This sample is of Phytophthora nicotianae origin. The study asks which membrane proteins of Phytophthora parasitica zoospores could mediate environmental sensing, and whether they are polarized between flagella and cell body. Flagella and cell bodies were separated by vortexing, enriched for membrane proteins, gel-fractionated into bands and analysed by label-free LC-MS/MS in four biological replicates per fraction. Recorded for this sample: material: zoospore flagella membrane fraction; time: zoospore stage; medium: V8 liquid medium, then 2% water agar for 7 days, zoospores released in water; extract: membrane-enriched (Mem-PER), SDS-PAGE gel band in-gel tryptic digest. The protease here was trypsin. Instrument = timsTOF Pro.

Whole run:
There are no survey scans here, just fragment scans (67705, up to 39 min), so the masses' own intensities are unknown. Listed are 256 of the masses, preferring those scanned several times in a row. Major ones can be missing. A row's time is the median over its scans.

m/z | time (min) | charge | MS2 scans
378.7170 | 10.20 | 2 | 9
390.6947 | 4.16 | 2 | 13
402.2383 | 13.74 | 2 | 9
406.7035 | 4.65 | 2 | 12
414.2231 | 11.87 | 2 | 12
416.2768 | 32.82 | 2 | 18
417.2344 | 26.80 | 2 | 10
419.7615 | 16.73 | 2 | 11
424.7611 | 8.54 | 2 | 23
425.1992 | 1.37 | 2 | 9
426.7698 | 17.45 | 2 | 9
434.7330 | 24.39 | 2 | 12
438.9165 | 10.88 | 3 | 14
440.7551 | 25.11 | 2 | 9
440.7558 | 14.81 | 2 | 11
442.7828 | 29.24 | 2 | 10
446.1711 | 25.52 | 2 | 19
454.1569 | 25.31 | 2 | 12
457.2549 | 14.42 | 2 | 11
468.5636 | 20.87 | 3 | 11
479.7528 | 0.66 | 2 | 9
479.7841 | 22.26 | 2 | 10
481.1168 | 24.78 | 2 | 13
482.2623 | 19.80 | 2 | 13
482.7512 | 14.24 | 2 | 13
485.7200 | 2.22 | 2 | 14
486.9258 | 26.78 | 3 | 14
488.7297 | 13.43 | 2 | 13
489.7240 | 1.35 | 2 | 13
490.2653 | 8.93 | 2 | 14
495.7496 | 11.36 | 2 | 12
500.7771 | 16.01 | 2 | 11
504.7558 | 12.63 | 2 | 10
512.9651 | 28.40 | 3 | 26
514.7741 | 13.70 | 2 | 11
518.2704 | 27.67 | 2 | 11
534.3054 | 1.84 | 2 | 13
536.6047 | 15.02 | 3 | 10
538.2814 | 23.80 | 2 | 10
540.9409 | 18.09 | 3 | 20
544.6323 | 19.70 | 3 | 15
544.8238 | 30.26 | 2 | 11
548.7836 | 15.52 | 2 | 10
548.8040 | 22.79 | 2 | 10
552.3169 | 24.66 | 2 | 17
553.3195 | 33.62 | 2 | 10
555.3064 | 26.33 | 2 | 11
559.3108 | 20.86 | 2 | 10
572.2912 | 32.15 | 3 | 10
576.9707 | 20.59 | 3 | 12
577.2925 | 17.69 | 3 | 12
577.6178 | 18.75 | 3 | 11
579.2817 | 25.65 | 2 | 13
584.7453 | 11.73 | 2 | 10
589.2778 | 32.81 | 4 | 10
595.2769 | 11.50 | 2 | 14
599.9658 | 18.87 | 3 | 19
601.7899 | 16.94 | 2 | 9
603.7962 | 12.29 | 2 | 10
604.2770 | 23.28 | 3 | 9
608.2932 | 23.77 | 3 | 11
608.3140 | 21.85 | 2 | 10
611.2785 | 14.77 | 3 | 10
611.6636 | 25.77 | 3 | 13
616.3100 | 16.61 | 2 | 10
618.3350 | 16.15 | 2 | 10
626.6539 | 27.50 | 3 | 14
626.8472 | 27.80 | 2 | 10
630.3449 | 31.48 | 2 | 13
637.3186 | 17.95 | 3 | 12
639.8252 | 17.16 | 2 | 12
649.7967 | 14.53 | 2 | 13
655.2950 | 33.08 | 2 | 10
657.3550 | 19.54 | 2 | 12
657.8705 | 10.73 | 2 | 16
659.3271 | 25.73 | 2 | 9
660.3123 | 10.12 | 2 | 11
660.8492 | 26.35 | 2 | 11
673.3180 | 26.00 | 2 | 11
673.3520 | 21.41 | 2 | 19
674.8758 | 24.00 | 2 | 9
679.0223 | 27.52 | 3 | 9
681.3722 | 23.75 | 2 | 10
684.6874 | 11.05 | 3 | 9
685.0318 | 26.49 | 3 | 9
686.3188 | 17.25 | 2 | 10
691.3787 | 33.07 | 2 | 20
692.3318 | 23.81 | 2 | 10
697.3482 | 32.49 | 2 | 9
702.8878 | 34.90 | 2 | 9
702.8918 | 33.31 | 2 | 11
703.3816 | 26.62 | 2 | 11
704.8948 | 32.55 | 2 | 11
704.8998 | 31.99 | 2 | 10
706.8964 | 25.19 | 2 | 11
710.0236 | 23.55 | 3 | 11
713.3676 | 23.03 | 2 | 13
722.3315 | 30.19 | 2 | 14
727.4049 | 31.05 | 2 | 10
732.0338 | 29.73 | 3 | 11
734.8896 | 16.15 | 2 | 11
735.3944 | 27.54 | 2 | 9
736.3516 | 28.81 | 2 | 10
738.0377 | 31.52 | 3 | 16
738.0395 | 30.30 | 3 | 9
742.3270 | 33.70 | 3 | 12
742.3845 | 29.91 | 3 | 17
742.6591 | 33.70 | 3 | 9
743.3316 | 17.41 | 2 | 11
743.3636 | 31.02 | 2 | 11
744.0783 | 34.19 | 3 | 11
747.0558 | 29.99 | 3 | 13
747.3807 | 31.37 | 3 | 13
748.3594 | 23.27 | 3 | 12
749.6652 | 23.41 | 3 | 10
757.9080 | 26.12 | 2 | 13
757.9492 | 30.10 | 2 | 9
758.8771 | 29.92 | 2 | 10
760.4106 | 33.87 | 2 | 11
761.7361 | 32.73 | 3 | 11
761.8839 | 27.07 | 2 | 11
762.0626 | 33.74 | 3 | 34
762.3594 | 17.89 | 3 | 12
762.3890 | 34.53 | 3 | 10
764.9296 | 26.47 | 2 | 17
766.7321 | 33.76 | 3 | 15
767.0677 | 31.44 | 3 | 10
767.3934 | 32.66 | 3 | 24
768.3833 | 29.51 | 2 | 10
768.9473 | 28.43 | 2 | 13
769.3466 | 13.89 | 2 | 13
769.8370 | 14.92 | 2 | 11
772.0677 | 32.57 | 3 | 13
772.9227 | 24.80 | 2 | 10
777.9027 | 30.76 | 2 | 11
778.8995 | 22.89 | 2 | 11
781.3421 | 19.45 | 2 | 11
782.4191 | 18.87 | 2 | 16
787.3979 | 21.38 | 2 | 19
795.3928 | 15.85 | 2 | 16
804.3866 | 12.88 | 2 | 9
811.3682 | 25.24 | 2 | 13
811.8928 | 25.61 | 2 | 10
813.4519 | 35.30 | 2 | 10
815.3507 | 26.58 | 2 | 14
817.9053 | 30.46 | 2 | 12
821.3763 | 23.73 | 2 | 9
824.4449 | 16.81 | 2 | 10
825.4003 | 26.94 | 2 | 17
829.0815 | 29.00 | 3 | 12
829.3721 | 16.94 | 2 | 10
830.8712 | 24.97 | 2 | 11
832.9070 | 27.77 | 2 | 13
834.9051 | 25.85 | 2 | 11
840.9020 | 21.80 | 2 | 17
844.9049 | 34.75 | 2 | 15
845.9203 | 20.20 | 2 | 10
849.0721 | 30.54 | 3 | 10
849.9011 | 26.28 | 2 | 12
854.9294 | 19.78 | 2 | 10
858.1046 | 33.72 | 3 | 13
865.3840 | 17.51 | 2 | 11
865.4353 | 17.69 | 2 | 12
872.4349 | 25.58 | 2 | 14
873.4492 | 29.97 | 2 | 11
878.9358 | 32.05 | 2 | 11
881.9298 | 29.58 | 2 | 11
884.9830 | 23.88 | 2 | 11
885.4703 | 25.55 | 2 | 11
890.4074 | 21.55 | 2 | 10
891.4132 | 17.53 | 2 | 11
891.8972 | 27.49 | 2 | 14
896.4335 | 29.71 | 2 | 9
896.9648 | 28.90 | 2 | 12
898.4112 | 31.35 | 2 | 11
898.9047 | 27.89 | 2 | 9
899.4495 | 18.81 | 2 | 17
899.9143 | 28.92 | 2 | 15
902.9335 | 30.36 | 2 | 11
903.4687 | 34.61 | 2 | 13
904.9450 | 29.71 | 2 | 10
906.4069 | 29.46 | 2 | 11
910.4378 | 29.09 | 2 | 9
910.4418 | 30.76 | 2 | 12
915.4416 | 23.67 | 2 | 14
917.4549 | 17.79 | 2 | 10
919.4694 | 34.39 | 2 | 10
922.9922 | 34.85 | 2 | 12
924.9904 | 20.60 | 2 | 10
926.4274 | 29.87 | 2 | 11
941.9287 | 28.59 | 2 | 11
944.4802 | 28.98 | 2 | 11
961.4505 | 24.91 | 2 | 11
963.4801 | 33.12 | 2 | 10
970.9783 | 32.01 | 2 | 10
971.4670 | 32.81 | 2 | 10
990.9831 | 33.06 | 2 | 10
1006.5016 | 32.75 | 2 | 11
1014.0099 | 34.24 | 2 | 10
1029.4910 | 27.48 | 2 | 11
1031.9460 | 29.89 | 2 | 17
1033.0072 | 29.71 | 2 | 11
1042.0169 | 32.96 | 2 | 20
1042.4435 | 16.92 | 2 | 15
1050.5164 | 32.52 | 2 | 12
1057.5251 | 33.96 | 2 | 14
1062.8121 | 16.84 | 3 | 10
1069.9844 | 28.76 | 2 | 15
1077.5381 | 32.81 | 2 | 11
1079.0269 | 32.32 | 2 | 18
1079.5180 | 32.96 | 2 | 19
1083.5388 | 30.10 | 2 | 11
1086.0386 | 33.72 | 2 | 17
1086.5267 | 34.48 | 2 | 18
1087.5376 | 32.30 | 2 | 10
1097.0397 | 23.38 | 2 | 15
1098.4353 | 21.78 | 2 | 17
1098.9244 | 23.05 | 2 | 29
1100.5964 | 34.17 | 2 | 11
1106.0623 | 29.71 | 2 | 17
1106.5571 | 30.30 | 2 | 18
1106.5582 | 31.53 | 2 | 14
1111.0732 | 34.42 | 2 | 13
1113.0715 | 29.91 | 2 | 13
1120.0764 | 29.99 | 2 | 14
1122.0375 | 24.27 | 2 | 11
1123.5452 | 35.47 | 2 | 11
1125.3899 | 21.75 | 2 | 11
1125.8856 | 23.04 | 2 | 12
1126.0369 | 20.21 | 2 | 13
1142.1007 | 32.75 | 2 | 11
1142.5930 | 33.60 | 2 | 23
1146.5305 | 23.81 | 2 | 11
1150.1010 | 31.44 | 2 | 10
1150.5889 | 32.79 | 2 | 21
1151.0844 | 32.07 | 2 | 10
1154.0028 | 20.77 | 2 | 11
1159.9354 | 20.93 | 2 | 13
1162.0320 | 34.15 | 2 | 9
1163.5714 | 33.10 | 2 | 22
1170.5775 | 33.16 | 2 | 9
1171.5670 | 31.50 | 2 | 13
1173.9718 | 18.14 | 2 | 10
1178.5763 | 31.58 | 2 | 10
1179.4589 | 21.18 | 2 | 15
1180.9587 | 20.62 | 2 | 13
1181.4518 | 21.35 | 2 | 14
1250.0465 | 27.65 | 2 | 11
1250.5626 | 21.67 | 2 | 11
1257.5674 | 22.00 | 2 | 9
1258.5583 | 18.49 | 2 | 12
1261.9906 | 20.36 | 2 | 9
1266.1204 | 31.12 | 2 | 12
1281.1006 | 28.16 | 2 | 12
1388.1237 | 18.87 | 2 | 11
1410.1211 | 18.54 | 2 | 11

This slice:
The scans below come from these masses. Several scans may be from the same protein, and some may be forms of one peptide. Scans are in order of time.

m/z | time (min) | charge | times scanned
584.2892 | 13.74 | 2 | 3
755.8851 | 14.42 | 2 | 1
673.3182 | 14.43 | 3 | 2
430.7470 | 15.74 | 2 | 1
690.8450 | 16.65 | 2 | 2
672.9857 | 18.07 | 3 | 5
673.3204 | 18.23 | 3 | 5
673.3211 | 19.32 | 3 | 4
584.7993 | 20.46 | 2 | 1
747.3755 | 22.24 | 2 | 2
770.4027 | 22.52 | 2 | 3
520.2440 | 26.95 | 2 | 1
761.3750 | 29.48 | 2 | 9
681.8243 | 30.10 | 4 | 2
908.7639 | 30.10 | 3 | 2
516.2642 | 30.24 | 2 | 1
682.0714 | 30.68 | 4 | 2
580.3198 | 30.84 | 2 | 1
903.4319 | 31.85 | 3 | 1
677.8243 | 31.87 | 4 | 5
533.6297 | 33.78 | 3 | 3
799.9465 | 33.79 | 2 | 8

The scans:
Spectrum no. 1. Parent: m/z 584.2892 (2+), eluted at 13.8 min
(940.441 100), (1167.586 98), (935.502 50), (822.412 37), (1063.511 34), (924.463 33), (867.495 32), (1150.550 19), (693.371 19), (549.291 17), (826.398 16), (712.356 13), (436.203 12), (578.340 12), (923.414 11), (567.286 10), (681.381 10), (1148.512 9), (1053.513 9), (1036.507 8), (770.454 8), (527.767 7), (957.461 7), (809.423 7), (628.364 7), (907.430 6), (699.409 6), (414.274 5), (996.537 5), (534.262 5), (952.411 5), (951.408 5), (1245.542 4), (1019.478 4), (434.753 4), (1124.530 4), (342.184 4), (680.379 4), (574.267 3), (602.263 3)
Interpreted peaks: y4 at 436.203, y5 +I at 549.291, y6 +Y at 712.356, y7 +N at 826.398, y8 +N at 940.441, y9 +I at 1053.513, b3 +NIN at 342.184, y8-NH3 at 923.414, y9-NH3 at 1036.507, b5-NH3 at 602.263
Interpretation: NINNYISSDK
Match probability: 0.99
Could also be: none in contention
Protein: Superoxide dismutase (MnSOD1a, Q4TUC7)

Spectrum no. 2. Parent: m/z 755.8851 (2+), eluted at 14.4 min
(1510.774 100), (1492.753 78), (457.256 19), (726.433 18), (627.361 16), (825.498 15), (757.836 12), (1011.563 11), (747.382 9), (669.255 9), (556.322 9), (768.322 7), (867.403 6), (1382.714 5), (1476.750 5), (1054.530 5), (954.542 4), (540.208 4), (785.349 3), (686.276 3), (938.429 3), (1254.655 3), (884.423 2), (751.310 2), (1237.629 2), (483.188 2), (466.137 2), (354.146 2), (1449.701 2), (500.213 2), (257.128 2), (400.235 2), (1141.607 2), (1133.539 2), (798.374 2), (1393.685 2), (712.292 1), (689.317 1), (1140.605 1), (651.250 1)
Interpreted peaks: y4 at 400.235, y5 +G at 457.256, y6 +V at 556.322, y7 +A at 627.361, y8 +V at 726.433, y9 +V at 825.498, y10 +E at 954.542, y11 +G at 1011.563, y12 +E at 1140.605, y13 +N at 1254.655, y14 +Q at 1382.714, b2 +QQ at 257.128, b4 +NE at 500.213, b6 +GE at 686.276, b7 +V at 785.349, b8 +V at 884.423, b10 +AV at 1054.530, y13-NH3 at 1237.629, b3-NH3 at 354.146, b4-NH3 at 483.188, b5-NH3 at 540.208, b6-NH3 at 669.255, b7-NH3 at 768.322, b8-NH3 at 867.403, b9-NH3 at 938.429, precursor-NH3^2 at 747.382, precursor at 1510.774, y12 isotope at 1141.607
Interpretation: QQNEGEVVAVGPGAR
Match probability: 0.99
Could also be: none in contention
Protein: 10 kDa chaperonin (L917_19190, W2K5A0)

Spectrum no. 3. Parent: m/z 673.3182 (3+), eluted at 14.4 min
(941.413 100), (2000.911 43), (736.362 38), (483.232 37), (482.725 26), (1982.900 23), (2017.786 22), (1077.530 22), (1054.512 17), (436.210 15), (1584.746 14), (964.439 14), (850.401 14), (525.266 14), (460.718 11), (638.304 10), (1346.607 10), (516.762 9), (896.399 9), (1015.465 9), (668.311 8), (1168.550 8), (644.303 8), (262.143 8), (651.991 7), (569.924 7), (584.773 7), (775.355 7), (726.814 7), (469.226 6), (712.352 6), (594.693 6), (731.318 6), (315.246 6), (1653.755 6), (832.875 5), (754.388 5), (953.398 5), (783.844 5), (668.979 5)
Interpreted peaks: y2 +DK at 262.143, y4 +SS at 436.210, y6 +YI at 712.352, y8 +NN[Deamidated] at 941.413, y9 +I at 1054.512, y10 +N at 1168.550, y10^2 at 584.773, b6 at 736.362, b7 +N at 850.401, b8 +N at 964.439, b8^2 at 482.725, b9 +I at 1077.530, b12-NH3^2 at 726.814
Interpretation: HHQAYVNNINN[Deamidated]YISSDK
Match probability: 0.65
Could also be: HHQAYVNNIN[Deamidated]NYISSDK (0.25)
Same sequence; the site is what is uncertain.
Protein: Superoxide dismutase (MnSOD1a, Q4TUC7)

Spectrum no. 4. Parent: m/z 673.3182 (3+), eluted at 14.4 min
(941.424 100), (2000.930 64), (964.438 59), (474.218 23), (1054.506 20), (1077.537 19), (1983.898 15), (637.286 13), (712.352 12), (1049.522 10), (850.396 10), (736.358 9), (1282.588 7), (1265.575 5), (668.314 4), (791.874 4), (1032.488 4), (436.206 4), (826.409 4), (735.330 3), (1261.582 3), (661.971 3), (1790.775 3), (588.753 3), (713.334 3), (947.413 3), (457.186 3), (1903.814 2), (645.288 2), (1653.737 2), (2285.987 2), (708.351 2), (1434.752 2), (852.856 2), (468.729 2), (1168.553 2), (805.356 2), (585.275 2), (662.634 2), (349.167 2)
Against scan 1, the neutral mass is about 850.37 Da heavier. Recurring here: scan 1's y4, y6 and y7.
Interpreted peaks: y3 +SDK at 349.167, y4 +S at 436.206, y6 +YI at 712.352, y7 +N at 826.409, y8 +N[Deamidated] at 941.424, y9 +I at 1054.506, y10 +N at 1168.553, y11 +N at 1282.588, b4 at 474.218, b5 +Y at 637.286, b6 +V at 736.358, b7 +N at 850.396, b8 +N at 964.438, b9 +I at 1077.537, b12^2 +N[Deamidated]NY at 735.330, b13^2 +I at 791.874, y11-NH3 at 1265.575, b4-NH3 at 457.186, b8-NH3 at 947.413, b11-NH3^2 at 645.288, a9 at 1049.522
Interpretation: HHQAYVNNIN[Deamidated]NYISSDK
Match probability: 0.70
Could also be: HHQAYVNNINN[Deamidated]YISSDK (0.25)
Same sequence; the site is what is uncertain.
Protein: Superoxide dismutase (MnSOD1a, Q4TUC7)

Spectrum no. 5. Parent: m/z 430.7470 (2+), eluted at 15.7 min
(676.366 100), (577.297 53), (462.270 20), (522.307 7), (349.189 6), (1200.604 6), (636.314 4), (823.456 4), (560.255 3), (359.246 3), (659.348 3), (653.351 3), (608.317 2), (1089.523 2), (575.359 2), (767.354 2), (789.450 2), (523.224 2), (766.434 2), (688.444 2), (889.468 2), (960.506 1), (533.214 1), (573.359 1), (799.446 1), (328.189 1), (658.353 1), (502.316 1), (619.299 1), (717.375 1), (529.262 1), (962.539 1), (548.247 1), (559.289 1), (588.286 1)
Interpreted peaks: y3 +SSR at 349.189, y4 +I at 462.270, y5 +D at 577.297, y6 +V at 676.366, y7 +I at 789.450, y5-H2O at 559.289, y6-H2O at 658.353, internal-IVD at 328.189
Interpretation: AIVDISSR
Match probability: 0.98
Could also be: none in contention
Protein: Imidazoleglycerol-phosphate dehydratase (HIS3, P28624)
Further peaks fit a co-eluting peptide: AQEHGLMYIAR, charge 3, m/z 430.22; its peaks: y4 at 522.307, b6 at 636.314, y5 at 653.351, y6 at 766.434, b7 at 767.354, y7 at 823.456

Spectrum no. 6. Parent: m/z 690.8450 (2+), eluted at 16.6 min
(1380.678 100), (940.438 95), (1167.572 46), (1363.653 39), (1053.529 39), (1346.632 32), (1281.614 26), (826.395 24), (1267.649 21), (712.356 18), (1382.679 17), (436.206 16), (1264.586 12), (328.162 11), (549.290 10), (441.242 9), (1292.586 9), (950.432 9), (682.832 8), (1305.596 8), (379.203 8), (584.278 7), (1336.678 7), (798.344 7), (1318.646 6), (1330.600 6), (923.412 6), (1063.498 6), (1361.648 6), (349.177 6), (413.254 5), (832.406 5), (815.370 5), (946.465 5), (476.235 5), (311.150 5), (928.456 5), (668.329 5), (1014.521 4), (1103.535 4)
Against scan 1, the neutral mass is about 213.11 Da heavier. Recurring here: scan 1's y4, y5, y6, y7, y8 and y9.
Interpreted peaks: y3 +SDK at 349.177, y4 +S at 436.206, y5 +I at 549.290, y6 +Y at 712.356, y7 +N at 826.395, y8 +N at 940.438, y9 +I at 1053.529, y10 +N at 1167.572, y10^2 at 584.278, y11 +N at 1281.614, b3 +VNN at 328.162, b4 +I at 441.242, b7 +NNY at 832.406, y8-NH3 at 923.412, y11-NH3 at 1264.586, b7-NH3 at 815.370, b8-NH3 at 928.456, b9-H2O at 1014.521, a4 at 413.254, precursor at 1380.678
Interpretation: VNNINNYISSDK
Match probability: 0.99
Could also be: none in contention
Protein: Superoxide dismutase (MnSOD1a, Q4TUC7)

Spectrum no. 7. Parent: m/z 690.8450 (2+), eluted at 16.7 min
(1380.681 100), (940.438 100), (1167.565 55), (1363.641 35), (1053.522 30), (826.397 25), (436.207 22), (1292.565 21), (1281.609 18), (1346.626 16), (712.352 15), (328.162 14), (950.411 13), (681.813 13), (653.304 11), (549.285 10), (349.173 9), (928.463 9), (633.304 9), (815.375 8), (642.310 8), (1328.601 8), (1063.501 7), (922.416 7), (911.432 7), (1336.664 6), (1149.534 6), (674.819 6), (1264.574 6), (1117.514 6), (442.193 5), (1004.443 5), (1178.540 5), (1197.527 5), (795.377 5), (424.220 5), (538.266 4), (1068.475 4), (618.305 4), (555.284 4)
The same precursor as scan 6 and at about the same time. The peaks in common include that scan's y4, y5, y6, y7, y8, y9, y10 and y11.
Interpreted peaks: y3 +SDK at 349.173, y4 +S at 436.207, y5 +I at 549.285, y6 +Y at 712.352, y7 +N at 826.397, y8 +N at 940.438, y9 +I at 1053.522, y10 +N at 1167.565, y11 +N at 1281.609, b3 +VNN at 328.162, b5 +IN at 555.284, y11-NH3 at 1264.574, b4-NH3 at 424.220, b5-NH3 at 538.266, b7-NH3 at 815.375, precursor at 1380.681
Interpretation: VNNINNYISSDK
Match probability: 0.99
Could also be: none in contention
Protein: Superoxide dismutase (MnSOD1a, Q4TUC7)

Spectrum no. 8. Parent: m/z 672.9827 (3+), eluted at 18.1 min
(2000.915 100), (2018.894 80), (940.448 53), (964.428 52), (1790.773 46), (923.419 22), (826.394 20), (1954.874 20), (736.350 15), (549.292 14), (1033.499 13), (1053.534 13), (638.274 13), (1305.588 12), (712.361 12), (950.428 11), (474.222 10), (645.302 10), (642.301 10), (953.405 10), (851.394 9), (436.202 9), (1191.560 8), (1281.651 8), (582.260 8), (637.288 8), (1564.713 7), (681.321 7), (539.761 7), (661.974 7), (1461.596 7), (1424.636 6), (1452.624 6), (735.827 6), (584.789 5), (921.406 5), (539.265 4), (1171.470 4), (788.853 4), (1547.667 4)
Compared with scan 6, this peptide measures about 636.25 Da heavier. Recurring here: scan 6's y4, y5, y6, y7, y8 and y9. Shifted by that mass: that scan's b3 to 964.428 (b8 here).
Interpreted peaks: y4 at 436.202, y5 +I at 549.292, y6 +Y at 712.361, y7 +N at 826.394, y8 +N at 940.448, y9 +I at 1053.534, b4 at 474.222, b5 +Y at 637.288, b6 +V at 736.350, b8 +NN at 964.428, b9^2 +I at 539.265, b10 +N at 1191.560, b11 +N at 1305.588, y8-NH3 at 923.419, b13-NH3 at 1564.713
Interpretation: HHQAYVNNINNYISSDK
Match probability: 0.90
Could also be: none in contention
Protein: Superoxide dismutase (MnSOD1a, Q4TUC7)

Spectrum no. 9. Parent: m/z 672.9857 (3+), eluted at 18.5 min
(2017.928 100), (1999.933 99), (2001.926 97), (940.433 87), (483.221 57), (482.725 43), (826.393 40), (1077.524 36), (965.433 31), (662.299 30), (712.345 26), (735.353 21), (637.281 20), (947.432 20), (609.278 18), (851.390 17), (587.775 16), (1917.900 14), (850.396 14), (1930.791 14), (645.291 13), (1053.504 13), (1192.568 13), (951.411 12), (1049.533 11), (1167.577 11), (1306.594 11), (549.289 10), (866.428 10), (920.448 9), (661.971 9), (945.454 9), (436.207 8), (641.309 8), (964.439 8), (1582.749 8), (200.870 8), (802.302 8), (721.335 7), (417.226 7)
The same precursor as scan 8 and at about the same time. Recurring here: scan 8's b5, b8, y4, y5, y6, y7 and y8.
Interpreted peaks: y4 at 436.207, y5 +I at 549.289, y6 +Y at 712.345, y7 +N at 826.393, y8 +N at 940.433, y9 +I at 1053.504, y10 +N at 1167.577, y11^2 +N at 641.309, b5 at 637.281, b7 +VN at 850.396, b8 +N at 964.439, b8^2 at 482.725, b9 +I at 1077.524, b10-NH3^2 at 587.775, a9 at 1049.533
Interpretation: HHQAYVNNINNYISSDK
Match probability: 0.90
Could also be: none in contention
Protein: Superoxide dismutase (MnSOD1a, Q4TUC7)

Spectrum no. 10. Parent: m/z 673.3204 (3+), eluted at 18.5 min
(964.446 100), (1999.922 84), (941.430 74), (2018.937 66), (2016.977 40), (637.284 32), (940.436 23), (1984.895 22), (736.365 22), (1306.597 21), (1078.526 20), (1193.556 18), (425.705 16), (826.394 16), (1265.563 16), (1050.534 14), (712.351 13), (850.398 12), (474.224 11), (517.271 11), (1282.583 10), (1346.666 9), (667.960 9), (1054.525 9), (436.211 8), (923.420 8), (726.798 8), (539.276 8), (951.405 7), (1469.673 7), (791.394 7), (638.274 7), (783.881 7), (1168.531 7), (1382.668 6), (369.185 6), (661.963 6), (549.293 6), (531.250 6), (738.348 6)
Compared with scan 9, this peptide measures about 1.00 Da heavier. Shared peaks include scan 9's b5, b7, b8, y4, y5, y6 and y7. Shifted by that mass: that scan's y8 to 941.430, y9 to 1054.525.
Interpreted peaks: y4 at 436.211, y5 +I at 549.293, y6 +Y at 712.351, y7 +N at 826.394, y8 +N[Deamidated] at 941.430, y9 +I at 1054.525, y10 +N at 1168.531, y11 +N at 1282.583, b4 at 474.224, b5 +Y at 637.284, b6 +V at 736.365, b7 +N at 850.398, b7^2 at 425.705, b8 +N at 964.446, b9^2 +I at 539.276, b11 +N[Deamidated]N at 1306.597, b12 +Y at 1469.673, y8-H2O at 923.420, y11-NH3 at 1265.563
Interpretation: HHQAYVNNIN[Deamidated]NYISSDK
Match probability: 0.85
Could also be: HHQAYVNNINN[Deamidated]YISSDK (0.10)
Same sequence; the site is what is uncertain.
Protein: Superoxide dismutase (MnSOD1a, Q4TUC7)

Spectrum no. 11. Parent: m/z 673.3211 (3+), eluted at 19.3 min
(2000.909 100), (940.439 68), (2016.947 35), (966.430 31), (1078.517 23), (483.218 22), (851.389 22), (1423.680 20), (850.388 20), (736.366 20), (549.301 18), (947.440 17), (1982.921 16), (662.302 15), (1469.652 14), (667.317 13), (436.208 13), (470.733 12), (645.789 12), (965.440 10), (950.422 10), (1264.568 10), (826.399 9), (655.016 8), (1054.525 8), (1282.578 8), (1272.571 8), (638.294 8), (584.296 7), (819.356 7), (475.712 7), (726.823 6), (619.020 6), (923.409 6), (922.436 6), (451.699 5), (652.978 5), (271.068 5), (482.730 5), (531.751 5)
The same precursor as scan 10. A modification may sit on another residue here, which would move the fragments between the two sites. Shared peaks include that scan's b6, b12, y4, y5, y7 and y11.
Interpreted peaks: y4 at 436.208, y5 +I at 549.301, y7 +NY at 826.399, y8 +N at 940.439, y8^2 at 470.733, y10^2 +NI at 584.296, y11 +N[Deamidated] at 1282.578, b6 at 736.366, b7 +N[Deamidated] at 851.389, b8 +N at 965.440, b8^2 at 483.218, b9 +I at 1078.517, b12 +NNY at 1469.652, y8-H2O at 922.436, y8-NH3 at 923.409, y11-H2O at 1264.568, b12-NH3^2 at 726.823, precursor-H2O^3 at 667.317
Interpretation: HHQAYVN[Deamidated]NINNYISSDK
Match probability: 0.85
Could also be: none in contention
Protein: Superoxide dismutase (MnSOD1a, Q4TUC7)

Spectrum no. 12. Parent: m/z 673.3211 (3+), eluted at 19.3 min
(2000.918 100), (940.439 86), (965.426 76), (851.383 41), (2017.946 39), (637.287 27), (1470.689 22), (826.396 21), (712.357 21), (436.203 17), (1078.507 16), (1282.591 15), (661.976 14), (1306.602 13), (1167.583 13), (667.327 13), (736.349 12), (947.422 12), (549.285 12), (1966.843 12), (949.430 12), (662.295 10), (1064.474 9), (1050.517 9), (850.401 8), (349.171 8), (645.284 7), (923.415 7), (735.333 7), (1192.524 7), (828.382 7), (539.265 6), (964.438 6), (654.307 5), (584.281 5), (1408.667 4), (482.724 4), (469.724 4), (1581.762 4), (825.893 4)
Same precursor as scan 11 and at about the same time. Shared peaks include scan 11's b6, b7, b8, b9, y4, y7, y8 and y11.
Interpreted peaks: y3 +SDK at 349.171, y4 +S at 436.203, y5 +I at 549.285, y6 +Y at 712.357, y7 +N at 826.396, y8 +N at 940.439, y10 +NI at 1167.583, y10^2 at 584.281, y11 +N[Deamidated] at 1282.591, b5 at 637.287, b6 +V at 736.349, b7 +N[Deamidated] at 851.383, b8 +N at 965.426, b9 +I at 1078.507, b11 +NN at 1306.602, b12^2 +Y at 735.333, y8-NH3 at 923.415, b8-H2O at 947.422, b11-NH3^2 at 645.284, a9 at 1050.517, precursor at 2017.946
Interpretation: HHQAYVN[Deamidated]NINNYISSDK
Match probability: 0.85
Could also be: HHQAYVNN[Deamidated]INNYISSDK (0.10)
Same sequence; the site is what is uncertain.
Protein: Superoxide dismutase (MnSOD1a, Q4TUC7)

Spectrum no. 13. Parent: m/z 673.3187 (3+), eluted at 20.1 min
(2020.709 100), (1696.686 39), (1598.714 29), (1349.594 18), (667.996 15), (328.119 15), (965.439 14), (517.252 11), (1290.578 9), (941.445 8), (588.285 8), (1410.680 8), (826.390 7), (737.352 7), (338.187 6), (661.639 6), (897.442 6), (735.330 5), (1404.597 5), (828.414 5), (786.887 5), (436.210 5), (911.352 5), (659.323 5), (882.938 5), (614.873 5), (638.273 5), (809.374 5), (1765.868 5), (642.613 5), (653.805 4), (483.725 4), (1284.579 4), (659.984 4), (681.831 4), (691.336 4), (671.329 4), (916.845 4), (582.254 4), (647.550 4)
Same precursor as scan 11. A modification may sit on another residue here, which would move the fragments between the two sites. Shared peaks include that scan's b8, y4 and y7.
Interpreted peaks: y4 at 436.210, y7 +NYI at 826.390, b5 at 638.273, b6 +V at 737.352, b8 +NN at 965.439, b11^2 +INN at 653.805, b12^2 +Y at 735.330, y7-NH3 at 809.374, y12-H2O^2 at 681.831
Interpretation: HHQ[Deamidated]AYVNNINNYISSDK
Match probability: 0.70
Could also be: none in contention
Protein: Superoxide dismutase (MnSOD1a, Q4TUC7), if the peptide is right

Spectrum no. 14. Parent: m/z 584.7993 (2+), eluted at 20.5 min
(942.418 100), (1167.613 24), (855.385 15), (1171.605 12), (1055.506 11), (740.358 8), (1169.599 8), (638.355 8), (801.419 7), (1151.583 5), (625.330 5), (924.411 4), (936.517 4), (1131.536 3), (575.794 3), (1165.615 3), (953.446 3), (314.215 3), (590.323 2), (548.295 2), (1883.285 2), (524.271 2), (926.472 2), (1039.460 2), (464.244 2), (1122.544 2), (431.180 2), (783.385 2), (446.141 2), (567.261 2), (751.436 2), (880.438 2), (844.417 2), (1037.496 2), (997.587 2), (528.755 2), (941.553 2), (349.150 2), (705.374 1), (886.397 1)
Interpreted peaks: none
Interpretation: unassigned

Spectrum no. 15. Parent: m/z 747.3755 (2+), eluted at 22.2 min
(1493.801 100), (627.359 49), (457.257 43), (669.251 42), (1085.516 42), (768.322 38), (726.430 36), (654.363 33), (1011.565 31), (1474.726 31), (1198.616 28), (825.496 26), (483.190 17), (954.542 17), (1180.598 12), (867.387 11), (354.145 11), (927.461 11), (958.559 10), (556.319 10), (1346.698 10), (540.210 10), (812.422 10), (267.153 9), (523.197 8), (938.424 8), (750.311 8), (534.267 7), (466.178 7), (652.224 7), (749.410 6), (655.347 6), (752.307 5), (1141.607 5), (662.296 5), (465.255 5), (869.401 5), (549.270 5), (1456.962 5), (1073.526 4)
Relative to scan 2, the neutral mass is about 17.02 Da lighter. The peaks in common include that scan's y5, y6, y7, y8, y9, y10 and y11. Shifted by that mass: scan 2's b4 to 483.190, b6 to 669.251, b7 to 768.322, b8 to 867.387.
Interpreted peaks: y5 at 457.257, y6 +V at 556.319, y7 +A at 627.359, y8 +V at 726.430, y9 +V at 825.496, y10 +E at 954.542, y11 +G at 1011.565, b3 +[Gln->pyro-Glu]-QQN at 354.145, b4 +E at 483.190, b5 +G at 540.210, b6 +E at 669.251, b7 +V at 768.322, b8 +V at 867.387, b9 +A at 938.424, b6-NH3 at 652.224, b7-H2O at 750.311
Interpretation: [Gln->pyro-Glu]-QQNEGEVVAVGPGAR
Match probability: 0.99
Could also be: none in contention
Protein: 10 kDa chaperonin (L917_19190, W2K5A0)
Further peaks fit a co-eluting peptide: FFLGTDSAPHVSSK, charge 2, m/z 746.88; its peaks: b4 at 465.255, y6 at 654.363, y9 at 927.461, y12 at 1198.616

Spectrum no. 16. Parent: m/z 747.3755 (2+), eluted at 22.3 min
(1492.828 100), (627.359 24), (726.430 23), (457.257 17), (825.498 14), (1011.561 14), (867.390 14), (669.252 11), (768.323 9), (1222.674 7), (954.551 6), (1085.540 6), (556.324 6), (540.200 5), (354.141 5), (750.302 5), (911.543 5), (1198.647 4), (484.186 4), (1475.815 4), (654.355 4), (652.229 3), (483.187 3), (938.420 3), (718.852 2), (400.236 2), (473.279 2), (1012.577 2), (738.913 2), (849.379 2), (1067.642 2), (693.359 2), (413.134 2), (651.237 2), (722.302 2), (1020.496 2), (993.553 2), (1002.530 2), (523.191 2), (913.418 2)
Same precursor as scan 15 and at about the same time. Recurring here: that scan's b9, y5, y6, y7, y8, y9, y10 and y11.
Interpreted peaks: y4 at 400.236, y5 +G at 457.257, y6 +V at 556.324, y7 +A at 627.359, y8 +V at 726.430, y9 +V at 825.498, y10 +E at 954.551, y11 +G at 1011.561, b3 +[Gln->pyro-Glu]-QQN at 354.141, b4 +E at 483.187, b5 +G at 540.200, b6 +E at 669.252, b7 +V at 768.323, b8 +V at 867.390, b9 +A at 938.420, y11-H2O at 993.553, b5-NH3 at 523.191, b6-H2O at 651.237, b6-NH3 at 652.229, b7-H2O at 750.302, b8-H2O at 849.379
Interpretation: [Gln->pyro-Glu]-QQNEGEVVAVGPGAR
Match probability: 0.99
Could also be: none in contention
Protein: 10 kDa chaperonin (L917_19190, W2K5A0)

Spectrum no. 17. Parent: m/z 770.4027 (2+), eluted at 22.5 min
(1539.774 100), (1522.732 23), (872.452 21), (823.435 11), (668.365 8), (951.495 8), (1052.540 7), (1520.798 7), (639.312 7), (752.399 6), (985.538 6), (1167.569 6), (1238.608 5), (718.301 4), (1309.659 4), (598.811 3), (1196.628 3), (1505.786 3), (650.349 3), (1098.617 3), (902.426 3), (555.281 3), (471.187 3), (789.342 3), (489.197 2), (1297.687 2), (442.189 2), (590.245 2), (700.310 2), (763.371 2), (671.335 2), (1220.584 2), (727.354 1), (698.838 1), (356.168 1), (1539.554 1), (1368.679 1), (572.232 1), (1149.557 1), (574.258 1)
Interpreted peaks: y9 at 872.452, y10 +I at 985.538, y11 +L at 1098.617, b6 at 555.281, b7 +I at 668.365, b7-H2O at 650.349
Interpretation: APDGTLIPAQSAVGDK
Match probability: 0.60
Could also be: none in contention
Protein: 10 kDa chaperonin (L917_19190, W2K5A0), if the peptide is right
Further peaks fit a co-eluting peptide: SGSAADTQALSDYVR, charge 2, m/z 770.87; its peaks: b6 at 489.197, b7 at 590.245, y5 at 639.312, b8 at 718.301, y6 at 752.399, b9 at 789.342, y7 at 823.435, b10 at 902.426, y8 at 951.495, y9 at 1052.540, y10 at 1167.569, y11 at 1238.608

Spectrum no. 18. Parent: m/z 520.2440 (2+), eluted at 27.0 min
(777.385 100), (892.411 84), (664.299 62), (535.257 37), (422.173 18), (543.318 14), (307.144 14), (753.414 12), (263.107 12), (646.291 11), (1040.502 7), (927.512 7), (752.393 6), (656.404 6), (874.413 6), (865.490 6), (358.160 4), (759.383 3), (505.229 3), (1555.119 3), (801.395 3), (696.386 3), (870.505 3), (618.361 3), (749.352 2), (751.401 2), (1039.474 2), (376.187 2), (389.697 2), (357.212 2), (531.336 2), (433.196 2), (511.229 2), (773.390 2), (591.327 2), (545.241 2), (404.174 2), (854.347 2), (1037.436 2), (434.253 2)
Interpreted peaks: y2 +C[Carbamidomethyl]K at 307.144, y3 +D at 422.173, y4 +L at 535.257, y5 +E at 664.299, y6 +L at 777.385, y7 +D at 892.411, b2 +FD at 263.107, b3 +L at 376.187, b4 +E at 505.229, y5-H2O at 646.291, precursor at 1039.474, internal-DLE at 358.160
Interpretation: FDLELDC[Carbamidomethyl]K
Match probability: 0.99
Could also be: none in contention
Protein: Imidazoleglycerol-phosphate dehydratase (HIS3, P28624)

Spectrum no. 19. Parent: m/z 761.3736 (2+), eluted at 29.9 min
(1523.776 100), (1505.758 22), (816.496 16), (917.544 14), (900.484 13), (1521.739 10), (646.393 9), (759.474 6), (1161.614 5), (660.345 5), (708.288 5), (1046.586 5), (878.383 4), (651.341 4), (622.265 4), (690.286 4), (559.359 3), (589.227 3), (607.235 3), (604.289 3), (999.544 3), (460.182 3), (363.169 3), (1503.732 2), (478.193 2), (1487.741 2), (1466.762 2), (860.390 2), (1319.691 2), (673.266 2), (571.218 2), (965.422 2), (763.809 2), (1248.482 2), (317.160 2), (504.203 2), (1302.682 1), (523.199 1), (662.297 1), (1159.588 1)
Interpreted peaks: y8 at 900.484, y9 +V at 999.544, y10 +C[Carbamidomethyl] at 1159.588, b4 at 363.169, b5 +C[Carbamidomethyl] at 523.199, b6 +V at 622.265, precursor at 1521.739
Interpretation: FGSAC[Carbamidomethyl]VPLDEALSR
Match probability: 0.60
Could also be: none in contention
Protein: Imidazoleglycerol-phosphate dehydratase (HIS3, P28624), if the peptide is right

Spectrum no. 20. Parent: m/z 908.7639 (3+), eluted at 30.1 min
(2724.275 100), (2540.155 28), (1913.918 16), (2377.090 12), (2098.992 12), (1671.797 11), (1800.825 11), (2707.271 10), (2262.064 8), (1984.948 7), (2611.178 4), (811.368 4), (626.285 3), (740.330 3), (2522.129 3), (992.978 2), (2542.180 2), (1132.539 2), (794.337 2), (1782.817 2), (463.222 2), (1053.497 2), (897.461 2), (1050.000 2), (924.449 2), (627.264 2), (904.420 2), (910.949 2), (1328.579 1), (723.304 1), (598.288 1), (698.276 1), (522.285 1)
Interpreted peaks: y4 at 522.285, y11 at 1328.579, y14 +PFV at 1671.797, y15 +E at 1800.825, y16 +L at 1913.918, y17 +A at 1984.948, y17^2 at 992.978, y18 +N at 2098.992, y18^2 at 1050.000, y19 +Y at 2262.064, y20 +D at 2377.090, y21 +Y at 2540.155, y22 +A at 2611.178, b4 at 463.222, b5 +Y at 626.285, b6 +N at 740.330, b7 +A at 811.368, b8 +L at 924.449, b9 +E at 1053.497, y10-H2O^2 at 598.288, y15-H2O at 1782.817, y21-H2O at 2522.129, b6-NH3 at 723.304, b7-NH3 at 794.337, b10-H2O at 1132.539, precursor at 2724.275
Interpretation: IAYDYNALEPFVDTDTM[Oxidation]NIHHTK
Match probability: 0.99
Could also be: none in contention
Protein: Superoxide dismutase (MnSOD1a, Q4TUC7)

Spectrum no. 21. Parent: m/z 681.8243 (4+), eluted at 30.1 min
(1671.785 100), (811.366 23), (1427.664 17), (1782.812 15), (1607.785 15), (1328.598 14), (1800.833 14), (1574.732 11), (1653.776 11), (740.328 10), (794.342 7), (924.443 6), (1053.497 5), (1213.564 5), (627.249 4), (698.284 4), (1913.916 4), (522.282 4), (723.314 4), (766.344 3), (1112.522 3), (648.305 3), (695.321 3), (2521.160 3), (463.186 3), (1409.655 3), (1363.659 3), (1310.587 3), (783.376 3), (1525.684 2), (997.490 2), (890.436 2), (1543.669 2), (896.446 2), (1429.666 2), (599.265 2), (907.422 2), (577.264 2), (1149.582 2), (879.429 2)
The same neutral mass as scan 20, at another charge and at about the same time. The peaks in common include scan 20's b7, b8, b9, y4, y11, y14, y15 and y16.
Interpreted peaks: y4 at 522.282, y7 +M[Oxidation]NI at 896.446, y8 +T at 997.490, y9 +D at 1112.522, y10 +T at 1213.564, y11 +D at 1328.598, y12 +V at 1427.664, y13 +F at 1574.732, y14 +P at 1671.785, y15 +E at 1800.833, y16 +L at 1913.916, b6 at 740.328, b7 +A at 811.366, b8 +L at 924.443, b9 +E at 1053.497, y11-H2O at 1310.587, y12-CH4SO at 1363.659, y12-H2O at 1409.655, y14-CH4SO at 1607.785, y14-H2O at 1653.776, y15-H2O at 1782.812, b7-NH3 at 794.342, b8-NH3 at 907.422, a7 at 783.376
Interpretation: IAYDYNALEPFVDTDTM[Oxidation]NIHHTK
Match probability: 0.99
Could also be: none in contention
Protein: Superoxide dismutase (MnSOD1a, Q4TUC7)

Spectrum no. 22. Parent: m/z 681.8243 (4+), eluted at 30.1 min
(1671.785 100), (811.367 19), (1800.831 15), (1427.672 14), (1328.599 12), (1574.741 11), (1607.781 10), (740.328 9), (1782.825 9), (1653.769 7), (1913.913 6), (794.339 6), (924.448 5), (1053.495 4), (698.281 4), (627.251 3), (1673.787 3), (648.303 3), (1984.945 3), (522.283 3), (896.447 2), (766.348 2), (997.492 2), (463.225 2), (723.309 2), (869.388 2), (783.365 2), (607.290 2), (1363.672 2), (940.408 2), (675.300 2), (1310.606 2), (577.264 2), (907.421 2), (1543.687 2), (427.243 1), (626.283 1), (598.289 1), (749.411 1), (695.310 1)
The same precursor as scan 21 and at about the same time. Recurring here: scan 21's y7, y8, y11, y12, y13, y14, y15 and y16.
Interpreted peaks: y4 at 522.283, y6 +NI at 749.411, y7 +M[Oxidation] at 896.447, y8 +T at 997.492, y10^2 +TD at 607.290, y11 +D at 1328.599, y12 +V at 1427.672, y13 +F at 1574.741, y14 +P at 1671.785, y15 +E at 1800.831, y16 +L at 1913.913, y17 +A at 1984.945, b4 at 463.225, b5 +Y at 626.283, b6 +N at 740.328, b7 +A at 811.367, b8 +L at 924.448, b9 +E at 1053.495, y10-H2O^2 at 598.289, y11-H2O at 1310.606, y12-CH4SO at 1363.672, y14-CH4SO at 1607.781, y14-H2O at 1653.769, y15-H2O at 1782.825, b6-NH3 at 723.309, b7-NH3 at 794.339, b8-NH3 at 907.421, internal-PFVDTD at 675.300
Interpretation: IAYDYNALEPFVDTDTM[Oxidation]NIHHTK
Match probability: 0.99
Could also be: none in contention
Protein: Superoxide dismutase (MnSOD1a, Q4TUC7)

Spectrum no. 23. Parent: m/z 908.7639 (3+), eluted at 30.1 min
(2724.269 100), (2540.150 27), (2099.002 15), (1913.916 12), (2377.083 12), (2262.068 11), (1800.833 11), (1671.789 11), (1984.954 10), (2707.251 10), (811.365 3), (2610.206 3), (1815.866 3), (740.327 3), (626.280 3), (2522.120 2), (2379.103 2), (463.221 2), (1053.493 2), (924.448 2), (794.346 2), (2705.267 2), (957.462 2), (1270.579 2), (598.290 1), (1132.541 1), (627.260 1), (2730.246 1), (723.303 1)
The same precursor as scan 20 and at about the same time. Shared peaks include that scan's y14, y15, y16, y17, y18, y19, y20 and y21.
Interpreted peaks: y14 at 1671.789, y15 +E at 1800.833, y16 +L at 1913.916, y16^2 at 957.462, y17 +A at 1984.954, y18 +N at 2099.002, y19 +Y at 2262.068, y20 +D at 2377.083, y21 +Y at 2540.150, y21^2 at 1270.579, b4 at 463.221, b5 +Y at 626.280, b6 +N at 740.327, b7 +A at 811.365, b8 +L at 924.448, b9 +E at 1053.493, y21-H2O at 2522.120, b6-NH3 at 723.303, b7-NH3 at 794.346, b10-H2O at 1132.541, a5 at 598.290, precursor at 2724.269
Interpretation: IAYDYNALEPFVDTDTM[Oxidation]NIHHTK
Match probability: 0.90
Could also be: none in contention
Protein: Superoxide dismutase (MnSOD1a, Q4TUC7)

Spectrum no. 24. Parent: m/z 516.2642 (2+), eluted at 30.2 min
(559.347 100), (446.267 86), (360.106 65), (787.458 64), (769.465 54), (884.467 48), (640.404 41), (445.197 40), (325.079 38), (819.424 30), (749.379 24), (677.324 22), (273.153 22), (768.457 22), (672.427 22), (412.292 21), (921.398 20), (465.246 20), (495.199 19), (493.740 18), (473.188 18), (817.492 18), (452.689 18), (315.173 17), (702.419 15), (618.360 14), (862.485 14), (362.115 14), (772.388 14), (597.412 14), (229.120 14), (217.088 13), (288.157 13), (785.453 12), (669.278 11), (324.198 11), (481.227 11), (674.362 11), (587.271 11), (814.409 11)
Interpreted peaks: y4 at 446.267, y5 +L at 559.347, y6 +I at 672.427, y7 +D at 787.458, b3 +DED at 360.106, b4 +I at 473.188, b8 at 884.467, a4 at 445.197, internal-ILGK at 412.292
Interpretation: DEDILGKLE
Match probability: 0.90
Could also be: none in contention
Protein: 10 kDa chaperonin (L917_19190, W2K5A0)

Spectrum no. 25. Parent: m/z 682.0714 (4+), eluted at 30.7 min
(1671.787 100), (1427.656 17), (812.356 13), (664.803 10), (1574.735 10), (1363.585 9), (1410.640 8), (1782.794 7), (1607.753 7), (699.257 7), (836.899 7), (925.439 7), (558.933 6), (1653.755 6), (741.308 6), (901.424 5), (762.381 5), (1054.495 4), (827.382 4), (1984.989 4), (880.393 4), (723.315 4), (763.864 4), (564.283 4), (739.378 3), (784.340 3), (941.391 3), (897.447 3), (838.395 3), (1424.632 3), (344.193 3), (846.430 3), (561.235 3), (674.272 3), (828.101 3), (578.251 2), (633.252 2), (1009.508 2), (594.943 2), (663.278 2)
Against scan 20, the neutral mass is about 0.99 Da heavier. Shared peaks include that scan's y14 and y17. Shifted by that mass: that scan's b6 to 741.308, b7 to 812.356, b8 to 925.439, b9 to 1054.495.
Interpreted peaks: y11^2 at 664.803, y12 +V at 1427.656, y13 +F at 1574.735, y14 +P at 1671.787, y17 +ALE at 1984.989, b6 at 741.308, b7 +A at 812.356, b8 +L at 925.439, b9 +E at 1054.495, y12-NH3 at 1410.640, y14-H2O at 1653.755, y14-H2O^2 at 827.382, y15-H2O at 1782.794, b6-H2O at 723.315
Interpretation: IAYDYN[Deamidated]ALEPFVDTDTM[Oxidation]NIHHTK
Match probability: 0.75
Could also be: none in contention
Protein: Superoxide dismutase (MnSOD1a, Q4TUC7), if the peptide is right

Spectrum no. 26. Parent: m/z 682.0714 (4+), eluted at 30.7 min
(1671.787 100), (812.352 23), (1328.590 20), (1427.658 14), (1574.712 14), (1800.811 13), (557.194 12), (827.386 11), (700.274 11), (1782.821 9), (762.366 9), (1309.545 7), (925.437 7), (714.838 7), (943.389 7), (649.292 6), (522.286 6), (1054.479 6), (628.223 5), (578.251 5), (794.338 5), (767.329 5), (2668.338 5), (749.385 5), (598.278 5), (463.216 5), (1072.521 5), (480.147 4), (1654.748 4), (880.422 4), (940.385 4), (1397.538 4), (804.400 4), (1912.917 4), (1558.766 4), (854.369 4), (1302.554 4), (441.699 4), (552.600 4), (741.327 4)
Relative to scan 20, this peptide measures about 0.99 Da heavier. The peaks in common include that scan's b4, y4, y11, y14 and y15. Moved by the same mass: that scan's b7 to 812.352, b8 to 925.437, b9 to 1054.479.
Interpreted peaks: y4 at 522.286, y11 at 1328.590, y12 +V at 1427.658, y13 +F at 1574.712, y14 +P at 1671.787, y15 +E at 1800.811, b4 at 463.216, b7 +YN[Deamidated]A at 812.352, b8 +L at 925.437, b9 +E at 1054.479, y10-H2O^2 at 598.278, y14-NH3 at 1654.748, y14-H2O^2 at 827.386, y15-H2O at 1782.821, b7-H2O at 794.338
Interpretation: IAYDYN[Deamidated]ALEPFVDTDTM[Oxidation]NIHHTK
Match probability: 0.85
Could also be: none in contention
Protein: Superoxide dismutase (MnSOD1a, Q4TUC7)

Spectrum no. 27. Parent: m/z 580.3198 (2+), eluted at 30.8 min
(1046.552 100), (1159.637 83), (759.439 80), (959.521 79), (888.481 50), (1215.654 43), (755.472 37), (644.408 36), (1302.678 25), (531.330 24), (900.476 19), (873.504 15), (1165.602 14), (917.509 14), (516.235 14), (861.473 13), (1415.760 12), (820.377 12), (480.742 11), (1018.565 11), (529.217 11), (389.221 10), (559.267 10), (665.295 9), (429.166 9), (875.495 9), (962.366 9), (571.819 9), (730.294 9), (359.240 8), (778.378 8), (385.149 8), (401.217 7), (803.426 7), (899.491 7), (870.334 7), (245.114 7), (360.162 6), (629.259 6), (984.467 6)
Interpreted peaks: y3 +ALR at 359.240, y5 +AT at 531.330, y6 +L at 644.408, y7 +D at 759.439, y8 +E at 888.481, y9 +A at 959.521, y10 +S at 1046.552, b5 at 516.235, precursor at 1159.637
Interpretation: ISAEDLATALR
Match probability: 0.99
Could also be: none in contention
Protein: Dual specificity phosphatase Cdc25 (AM587_10013875, W2M024)

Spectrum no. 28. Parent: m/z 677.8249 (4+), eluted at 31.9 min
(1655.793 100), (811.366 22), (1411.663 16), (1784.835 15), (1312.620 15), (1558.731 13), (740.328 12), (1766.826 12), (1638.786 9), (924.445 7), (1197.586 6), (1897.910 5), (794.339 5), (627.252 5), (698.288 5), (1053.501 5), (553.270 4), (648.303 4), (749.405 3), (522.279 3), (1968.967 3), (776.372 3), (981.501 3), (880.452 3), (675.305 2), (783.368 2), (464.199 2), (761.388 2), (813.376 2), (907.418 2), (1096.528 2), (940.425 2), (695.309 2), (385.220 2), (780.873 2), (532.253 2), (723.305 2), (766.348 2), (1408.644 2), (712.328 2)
Relative to scan 21, this peptide measures about 16.00 Da lighter. Shared peaks include scan 21's b6, b7, b8, b9 and y4. Moved by the same mass: that scan's y7 to 880.452, y8 to 981.501, y9 to 1096.528, y10 to 1197.586, y11 to 1312.620.
Interpreted peaks: y3 +HTK at 385.220, y4 +H at 522.279, y6 +NI at 749.405, y7 +M at 880.452, y8 +T at 981.501, y9 +D at 1096.528, y10 +T at 1197.586, y11 +D at 1312.620, y12 +V at 1411.663, y13 +F at 1558.731, y14 +P at 1655.793, y15 +E at 1784.835, y16 +L at 1897.910, y17 +A at 1968.967, b6 at 740.328, b7 +A at 811.366, b8 +L at 924.445, b9 +E at 1053.501, y14-NH3 at 1638.786, y15-H2O at 1766.826, b6-NH3 at 723.305, b7-NH3 at 794.339, b8-NH3 at 907.418, a7 at 783.368, internal-PFVDTD at 675.305
Interpretation: IAYDYNALEPFVDTDTMNIHHTK
Match probability: 0.99
Could also be: none in contention
Protein: Superoxide dismutase (MnSOD1a, Q4TUC7)

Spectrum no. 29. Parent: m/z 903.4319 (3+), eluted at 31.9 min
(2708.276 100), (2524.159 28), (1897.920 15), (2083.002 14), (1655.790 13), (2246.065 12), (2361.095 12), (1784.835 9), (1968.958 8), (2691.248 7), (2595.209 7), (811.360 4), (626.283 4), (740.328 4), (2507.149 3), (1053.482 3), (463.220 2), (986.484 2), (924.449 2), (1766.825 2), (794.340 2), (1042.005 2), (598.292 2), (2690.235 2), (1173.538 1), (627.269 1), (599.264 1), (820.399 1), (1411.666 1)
The same neutral mass as scan 28, in a different charge state and at about the same time. Shared peaks include scan 28's b6, b7, b8, y12, y14, y15, y16 and y17.
Interpreted peaks: y12 at 1411.666, y14 +PF at 1655.790, y15 +E at 1784.835, y16 +L at 1897.920, y17 +A at 1968.958, y18 +N at 2083.002, y18^2 at 1042.005, y19 +Y at 2246.065, y20 +D at 2361.095, y21 +Y at 2524.159, y22 +A at 2595.209, b4 at 463.220, b5 +Y at 626.283, b6 +N at 740.328, b7 +A at 811.360, b8 +L at 924.449, y15-H2O at 1766.825, y21-NH3 at 2507.149, b7-NH3 at 794.340, a5 at 598.292, precursor at 2708.276
Interpretation: IAYDYNALEPFVDTDTMNIHHTK
Match probability: 0.90
Could also be: none in contention
Protein: Superoxide dismutase (MnSOD1a, Q4TUC7)

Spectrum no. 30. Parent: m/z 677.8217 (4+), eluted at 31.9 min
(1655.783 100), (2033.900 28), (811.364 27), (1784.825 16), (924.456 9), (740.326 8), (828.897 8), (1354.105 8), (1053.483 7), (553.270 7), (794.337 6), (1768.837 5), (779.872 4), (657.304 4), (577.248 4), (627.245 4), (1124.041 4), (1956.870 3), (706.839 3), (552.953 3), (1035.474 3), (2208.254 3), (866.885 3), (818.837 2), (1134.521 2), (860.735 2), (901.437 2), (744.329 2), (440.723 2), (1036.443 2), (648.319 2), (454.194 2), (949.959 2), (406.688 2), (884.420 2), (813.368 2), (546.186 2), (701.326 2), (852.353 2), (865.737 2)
Same precursor as scan 28 and at about the same time. Recurring here: scan 28's b6, b7, b8, b9, y14 and y15.
Interpreted peaks: y7^2 at 440.723, y13^2 at 779.872, y14 +P at 1655.783, y15 +E at 1784.825, y22^3 at 865.737, b6 at 740.326, b7 +A at 811.364, b8 +L at 924.456, b9 +E at 1053.483, y15-NH3^2 at 884.420, b7-NH3 at 794.337, b9-H2O at 1035.474
Interpretation: IAYDYNALEPFVDTDTMNIHHTK
Match probability: 0.90
Could also be: none in contention
Protein: Superoxide dismutase (MnSOD1a, Q4TUC7)

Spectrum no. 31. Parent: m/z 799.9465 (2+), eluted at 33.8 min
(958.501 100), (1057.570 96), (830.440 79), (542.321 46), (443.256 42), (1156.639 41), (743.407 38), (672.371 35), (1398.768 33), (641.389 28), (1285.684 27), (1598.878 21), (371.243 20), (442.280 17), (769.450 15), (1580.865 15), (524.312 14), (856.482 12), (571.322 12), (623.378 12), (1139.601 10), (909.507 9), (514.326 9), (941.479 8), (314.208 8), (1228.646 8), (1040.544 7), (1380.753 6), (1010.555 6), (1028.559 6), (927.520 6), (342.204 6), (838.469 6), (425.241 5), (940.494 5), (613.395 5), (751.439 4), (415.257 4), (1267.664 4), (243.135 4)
Interpreted peaks: y3 +PVR at 371.243, y4 +A at 442.280, y5 +E at 571.322, y6 +T at 672.371, y7 +A at 743.407, y8 +S at 830.440, y9 +Q at 958.501, y10 +V at 1057.570, y11 +V at 1156.639, y12 +E at 1285.684, y13 +L at 1398.768, b3 +SIL at 314.208, b4 +E at 443.256, b5 +V at 542.321, b6 +V at 641.389, b7 +Q at 769.450, b8 +S at 856.482, b9 +A at 927.520, b10 +T at 1028.559, b12 +EA at 1228.646, y9-H2O at 940.494, y9-NH3 at 941.479, y10-NH3 at 1040.544, y12-H2O at 1267.664, y13-H2O at 1380.753, b4-H2O at 425.241, b5-H2O at 524.312, b6-H2O at 623.378, b7-H2O at 751.439, b8-H2O at 838.469, b9-H2O at 909.507, b10-H2O at 1010.555, b11-H2O at 1139.601, a4 at 415.257, a5 at 514.326, a6 at 613.395, precursor at 1598.878, internal-LE at 243.135, internal-LEV at 342.204
Interpretation: SILEVVQSATEAPVR
Match probability: 0.99
Could also be: none in contention
Protein: Superoxide dismutase (MnSOD1a, Q4TUC7)

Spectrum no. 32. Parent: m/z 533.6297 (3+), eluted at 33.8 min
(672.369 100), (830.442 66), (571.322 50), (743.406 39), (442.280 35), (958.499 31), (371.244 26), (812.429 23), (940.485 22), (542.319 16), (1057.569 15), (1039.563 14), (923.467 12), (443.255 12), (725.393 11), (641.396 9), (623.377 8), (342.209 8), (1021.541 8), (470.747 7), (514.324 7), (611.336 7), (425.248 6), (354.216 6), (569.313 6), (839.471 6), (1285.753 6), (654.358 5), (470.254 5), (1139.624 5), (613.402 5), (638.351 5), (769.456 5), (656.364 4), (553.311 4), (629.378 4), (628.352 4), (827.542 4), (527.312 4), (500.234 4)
The same neutral mass as scan 31, in a different charge state and at about the same time. Shared peaks include that scan's y3, y4, y5, y6, y7, y8, y9 and y10.
Interpreted peaks: y3 +PVR at 371.244, y4 +A at 442.280, y5 +E at 571.322, y6 +T at 672.369, y7 +A at 743.406, y8 +S at 830.442, y9 +Q at 958.499, y10 +V at 1057.569, b4 at 443.255, b5 +V at 542.319, b6 +V at 641.396, b7 +Q at 769.456, y3-NH3 at 354.216, y4-NH3 at 425.248, y5-H2O at 553.311, y6-H2O at 654.358, y7-H2O at 725.393, y8-H2O at 812.429, y9-H2O at 940.485, y9-H2O^2 at 470.747, y10-H2O at 1039.563, y11-NH3 at 1139.624, b6-H2O at 623.377, b8-NH3 at 839.471, a5 at 514.324
Interpretation: SILEVVQSATEAPVR
Match probability: 0.99
Could also be: none in contention
Protein: Superoxide dismutase (MnSOD1a, Q4TUC7)

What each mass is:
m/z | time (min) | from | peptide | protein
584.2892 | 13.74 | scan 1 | NINNYISSDK | MnSOD1a
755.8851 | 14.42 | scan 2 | QQNEGEVVAVGPGAR | 10 kDa chaperonin (W2K5A0)
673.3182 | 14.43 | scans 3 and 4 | HHQAYVNNIN[Deamidated]NYISSDK (site uncertain) | MnSOD1a
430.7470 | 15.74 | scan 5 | AIVDISSR | HIS3
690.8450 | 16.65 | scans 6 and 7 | VNNINNYISSDK | MnSOD1a
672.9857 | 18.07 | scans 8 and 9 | HHQAYVNNINNYISSDK | MnSOD1a
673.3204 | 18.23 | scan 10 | HHQAYVNNIN[Deamidated]NYISSDK (site uncertain) | MnSOD1a
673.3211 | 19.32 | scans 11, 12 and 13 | HHQAYVN[Deamidated]NINNYISSDK (site uncertain) | MnSOD1a
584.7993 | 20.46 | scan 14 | no label | -
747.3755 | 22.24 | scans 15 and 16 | [Gln->pyro-Glu]-QQNEGEVVAVGPGAR | 10 kDa chaperonin (W2K5A0)
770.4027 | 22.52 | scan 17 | APDGTLIPAQSAVGDK (uncertain) | 10 kDa chaperonin (W2K5A0), if the peptide is right
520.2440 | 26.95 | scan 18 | FDLELDC[Carbamidomethyl]K | HIS3
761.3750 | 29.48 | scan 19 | FGSAC[Carbamidomethyl]VPLDEALSR (uncertain) | HIS3, if the peptide is right
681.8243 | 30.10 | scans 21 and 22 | IAYDYNALEPFVDTDTM[Oxidation]NIHHTK | MnSOD1a
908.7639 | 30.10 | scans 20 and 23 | IAYDYNALEPFVDTDTM[Oxidation]NIHHTK | MnSOD1a
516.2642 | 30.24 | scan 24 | DEDILGKLE | 10 kDa chaperonin (W2K5A0)
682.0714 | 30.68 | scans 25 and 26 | IAYDYN[Deamidated]ALEPFVDTDTM[Oxidation]NIHHTK | MnSOD1a
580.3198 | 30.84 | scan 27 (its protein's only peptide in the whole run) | ISAEDLATALR | Dual specificity phosphatase Cdc25 (W2M024) (rests on one peptide)
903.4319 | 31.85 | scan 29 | IAYDYNALEPFVDTDTMNIHHTK | MnSOD1a
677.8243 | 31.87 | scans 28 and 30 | IAYDYNALEPFVDTDTMNIHHTK | MnSOD1a
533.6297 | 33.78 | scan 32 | SILEVVQSATEAPVR | MnSOD1a
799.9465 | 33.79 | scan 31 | SILEVVQSATEAPVR | MnSOD1a

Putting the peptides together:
- Scans 1, 3, 4, 6, 7, 8, 9, 10, 11, 12, 20, 21, 22, 23, 26, 28, 29, 30, 31 and 32: 5 peptides of Superoxide dismutase (MnSOD1a, Q4TUC7). These scans cover residues 8-47 and 55-69 of its 213 residues. Scans 13 and 25 may belong here too.
- Scans 2, 15, 16 and 24: 2 peptides of 10 kDa chaperonin (L917_19190, W2K5A0). These scans cover residues 104-118 and 157-165 of its 165 residues. Scan 17 may belong here too.
- Scans 5 and 18: 2 peptides of Imidazoleglycerol-phosphate dehydratase (HIS3, P28624). These scans cover residues 307-314 and 363-370 of its 452 residues. Scan 19 may belong here too.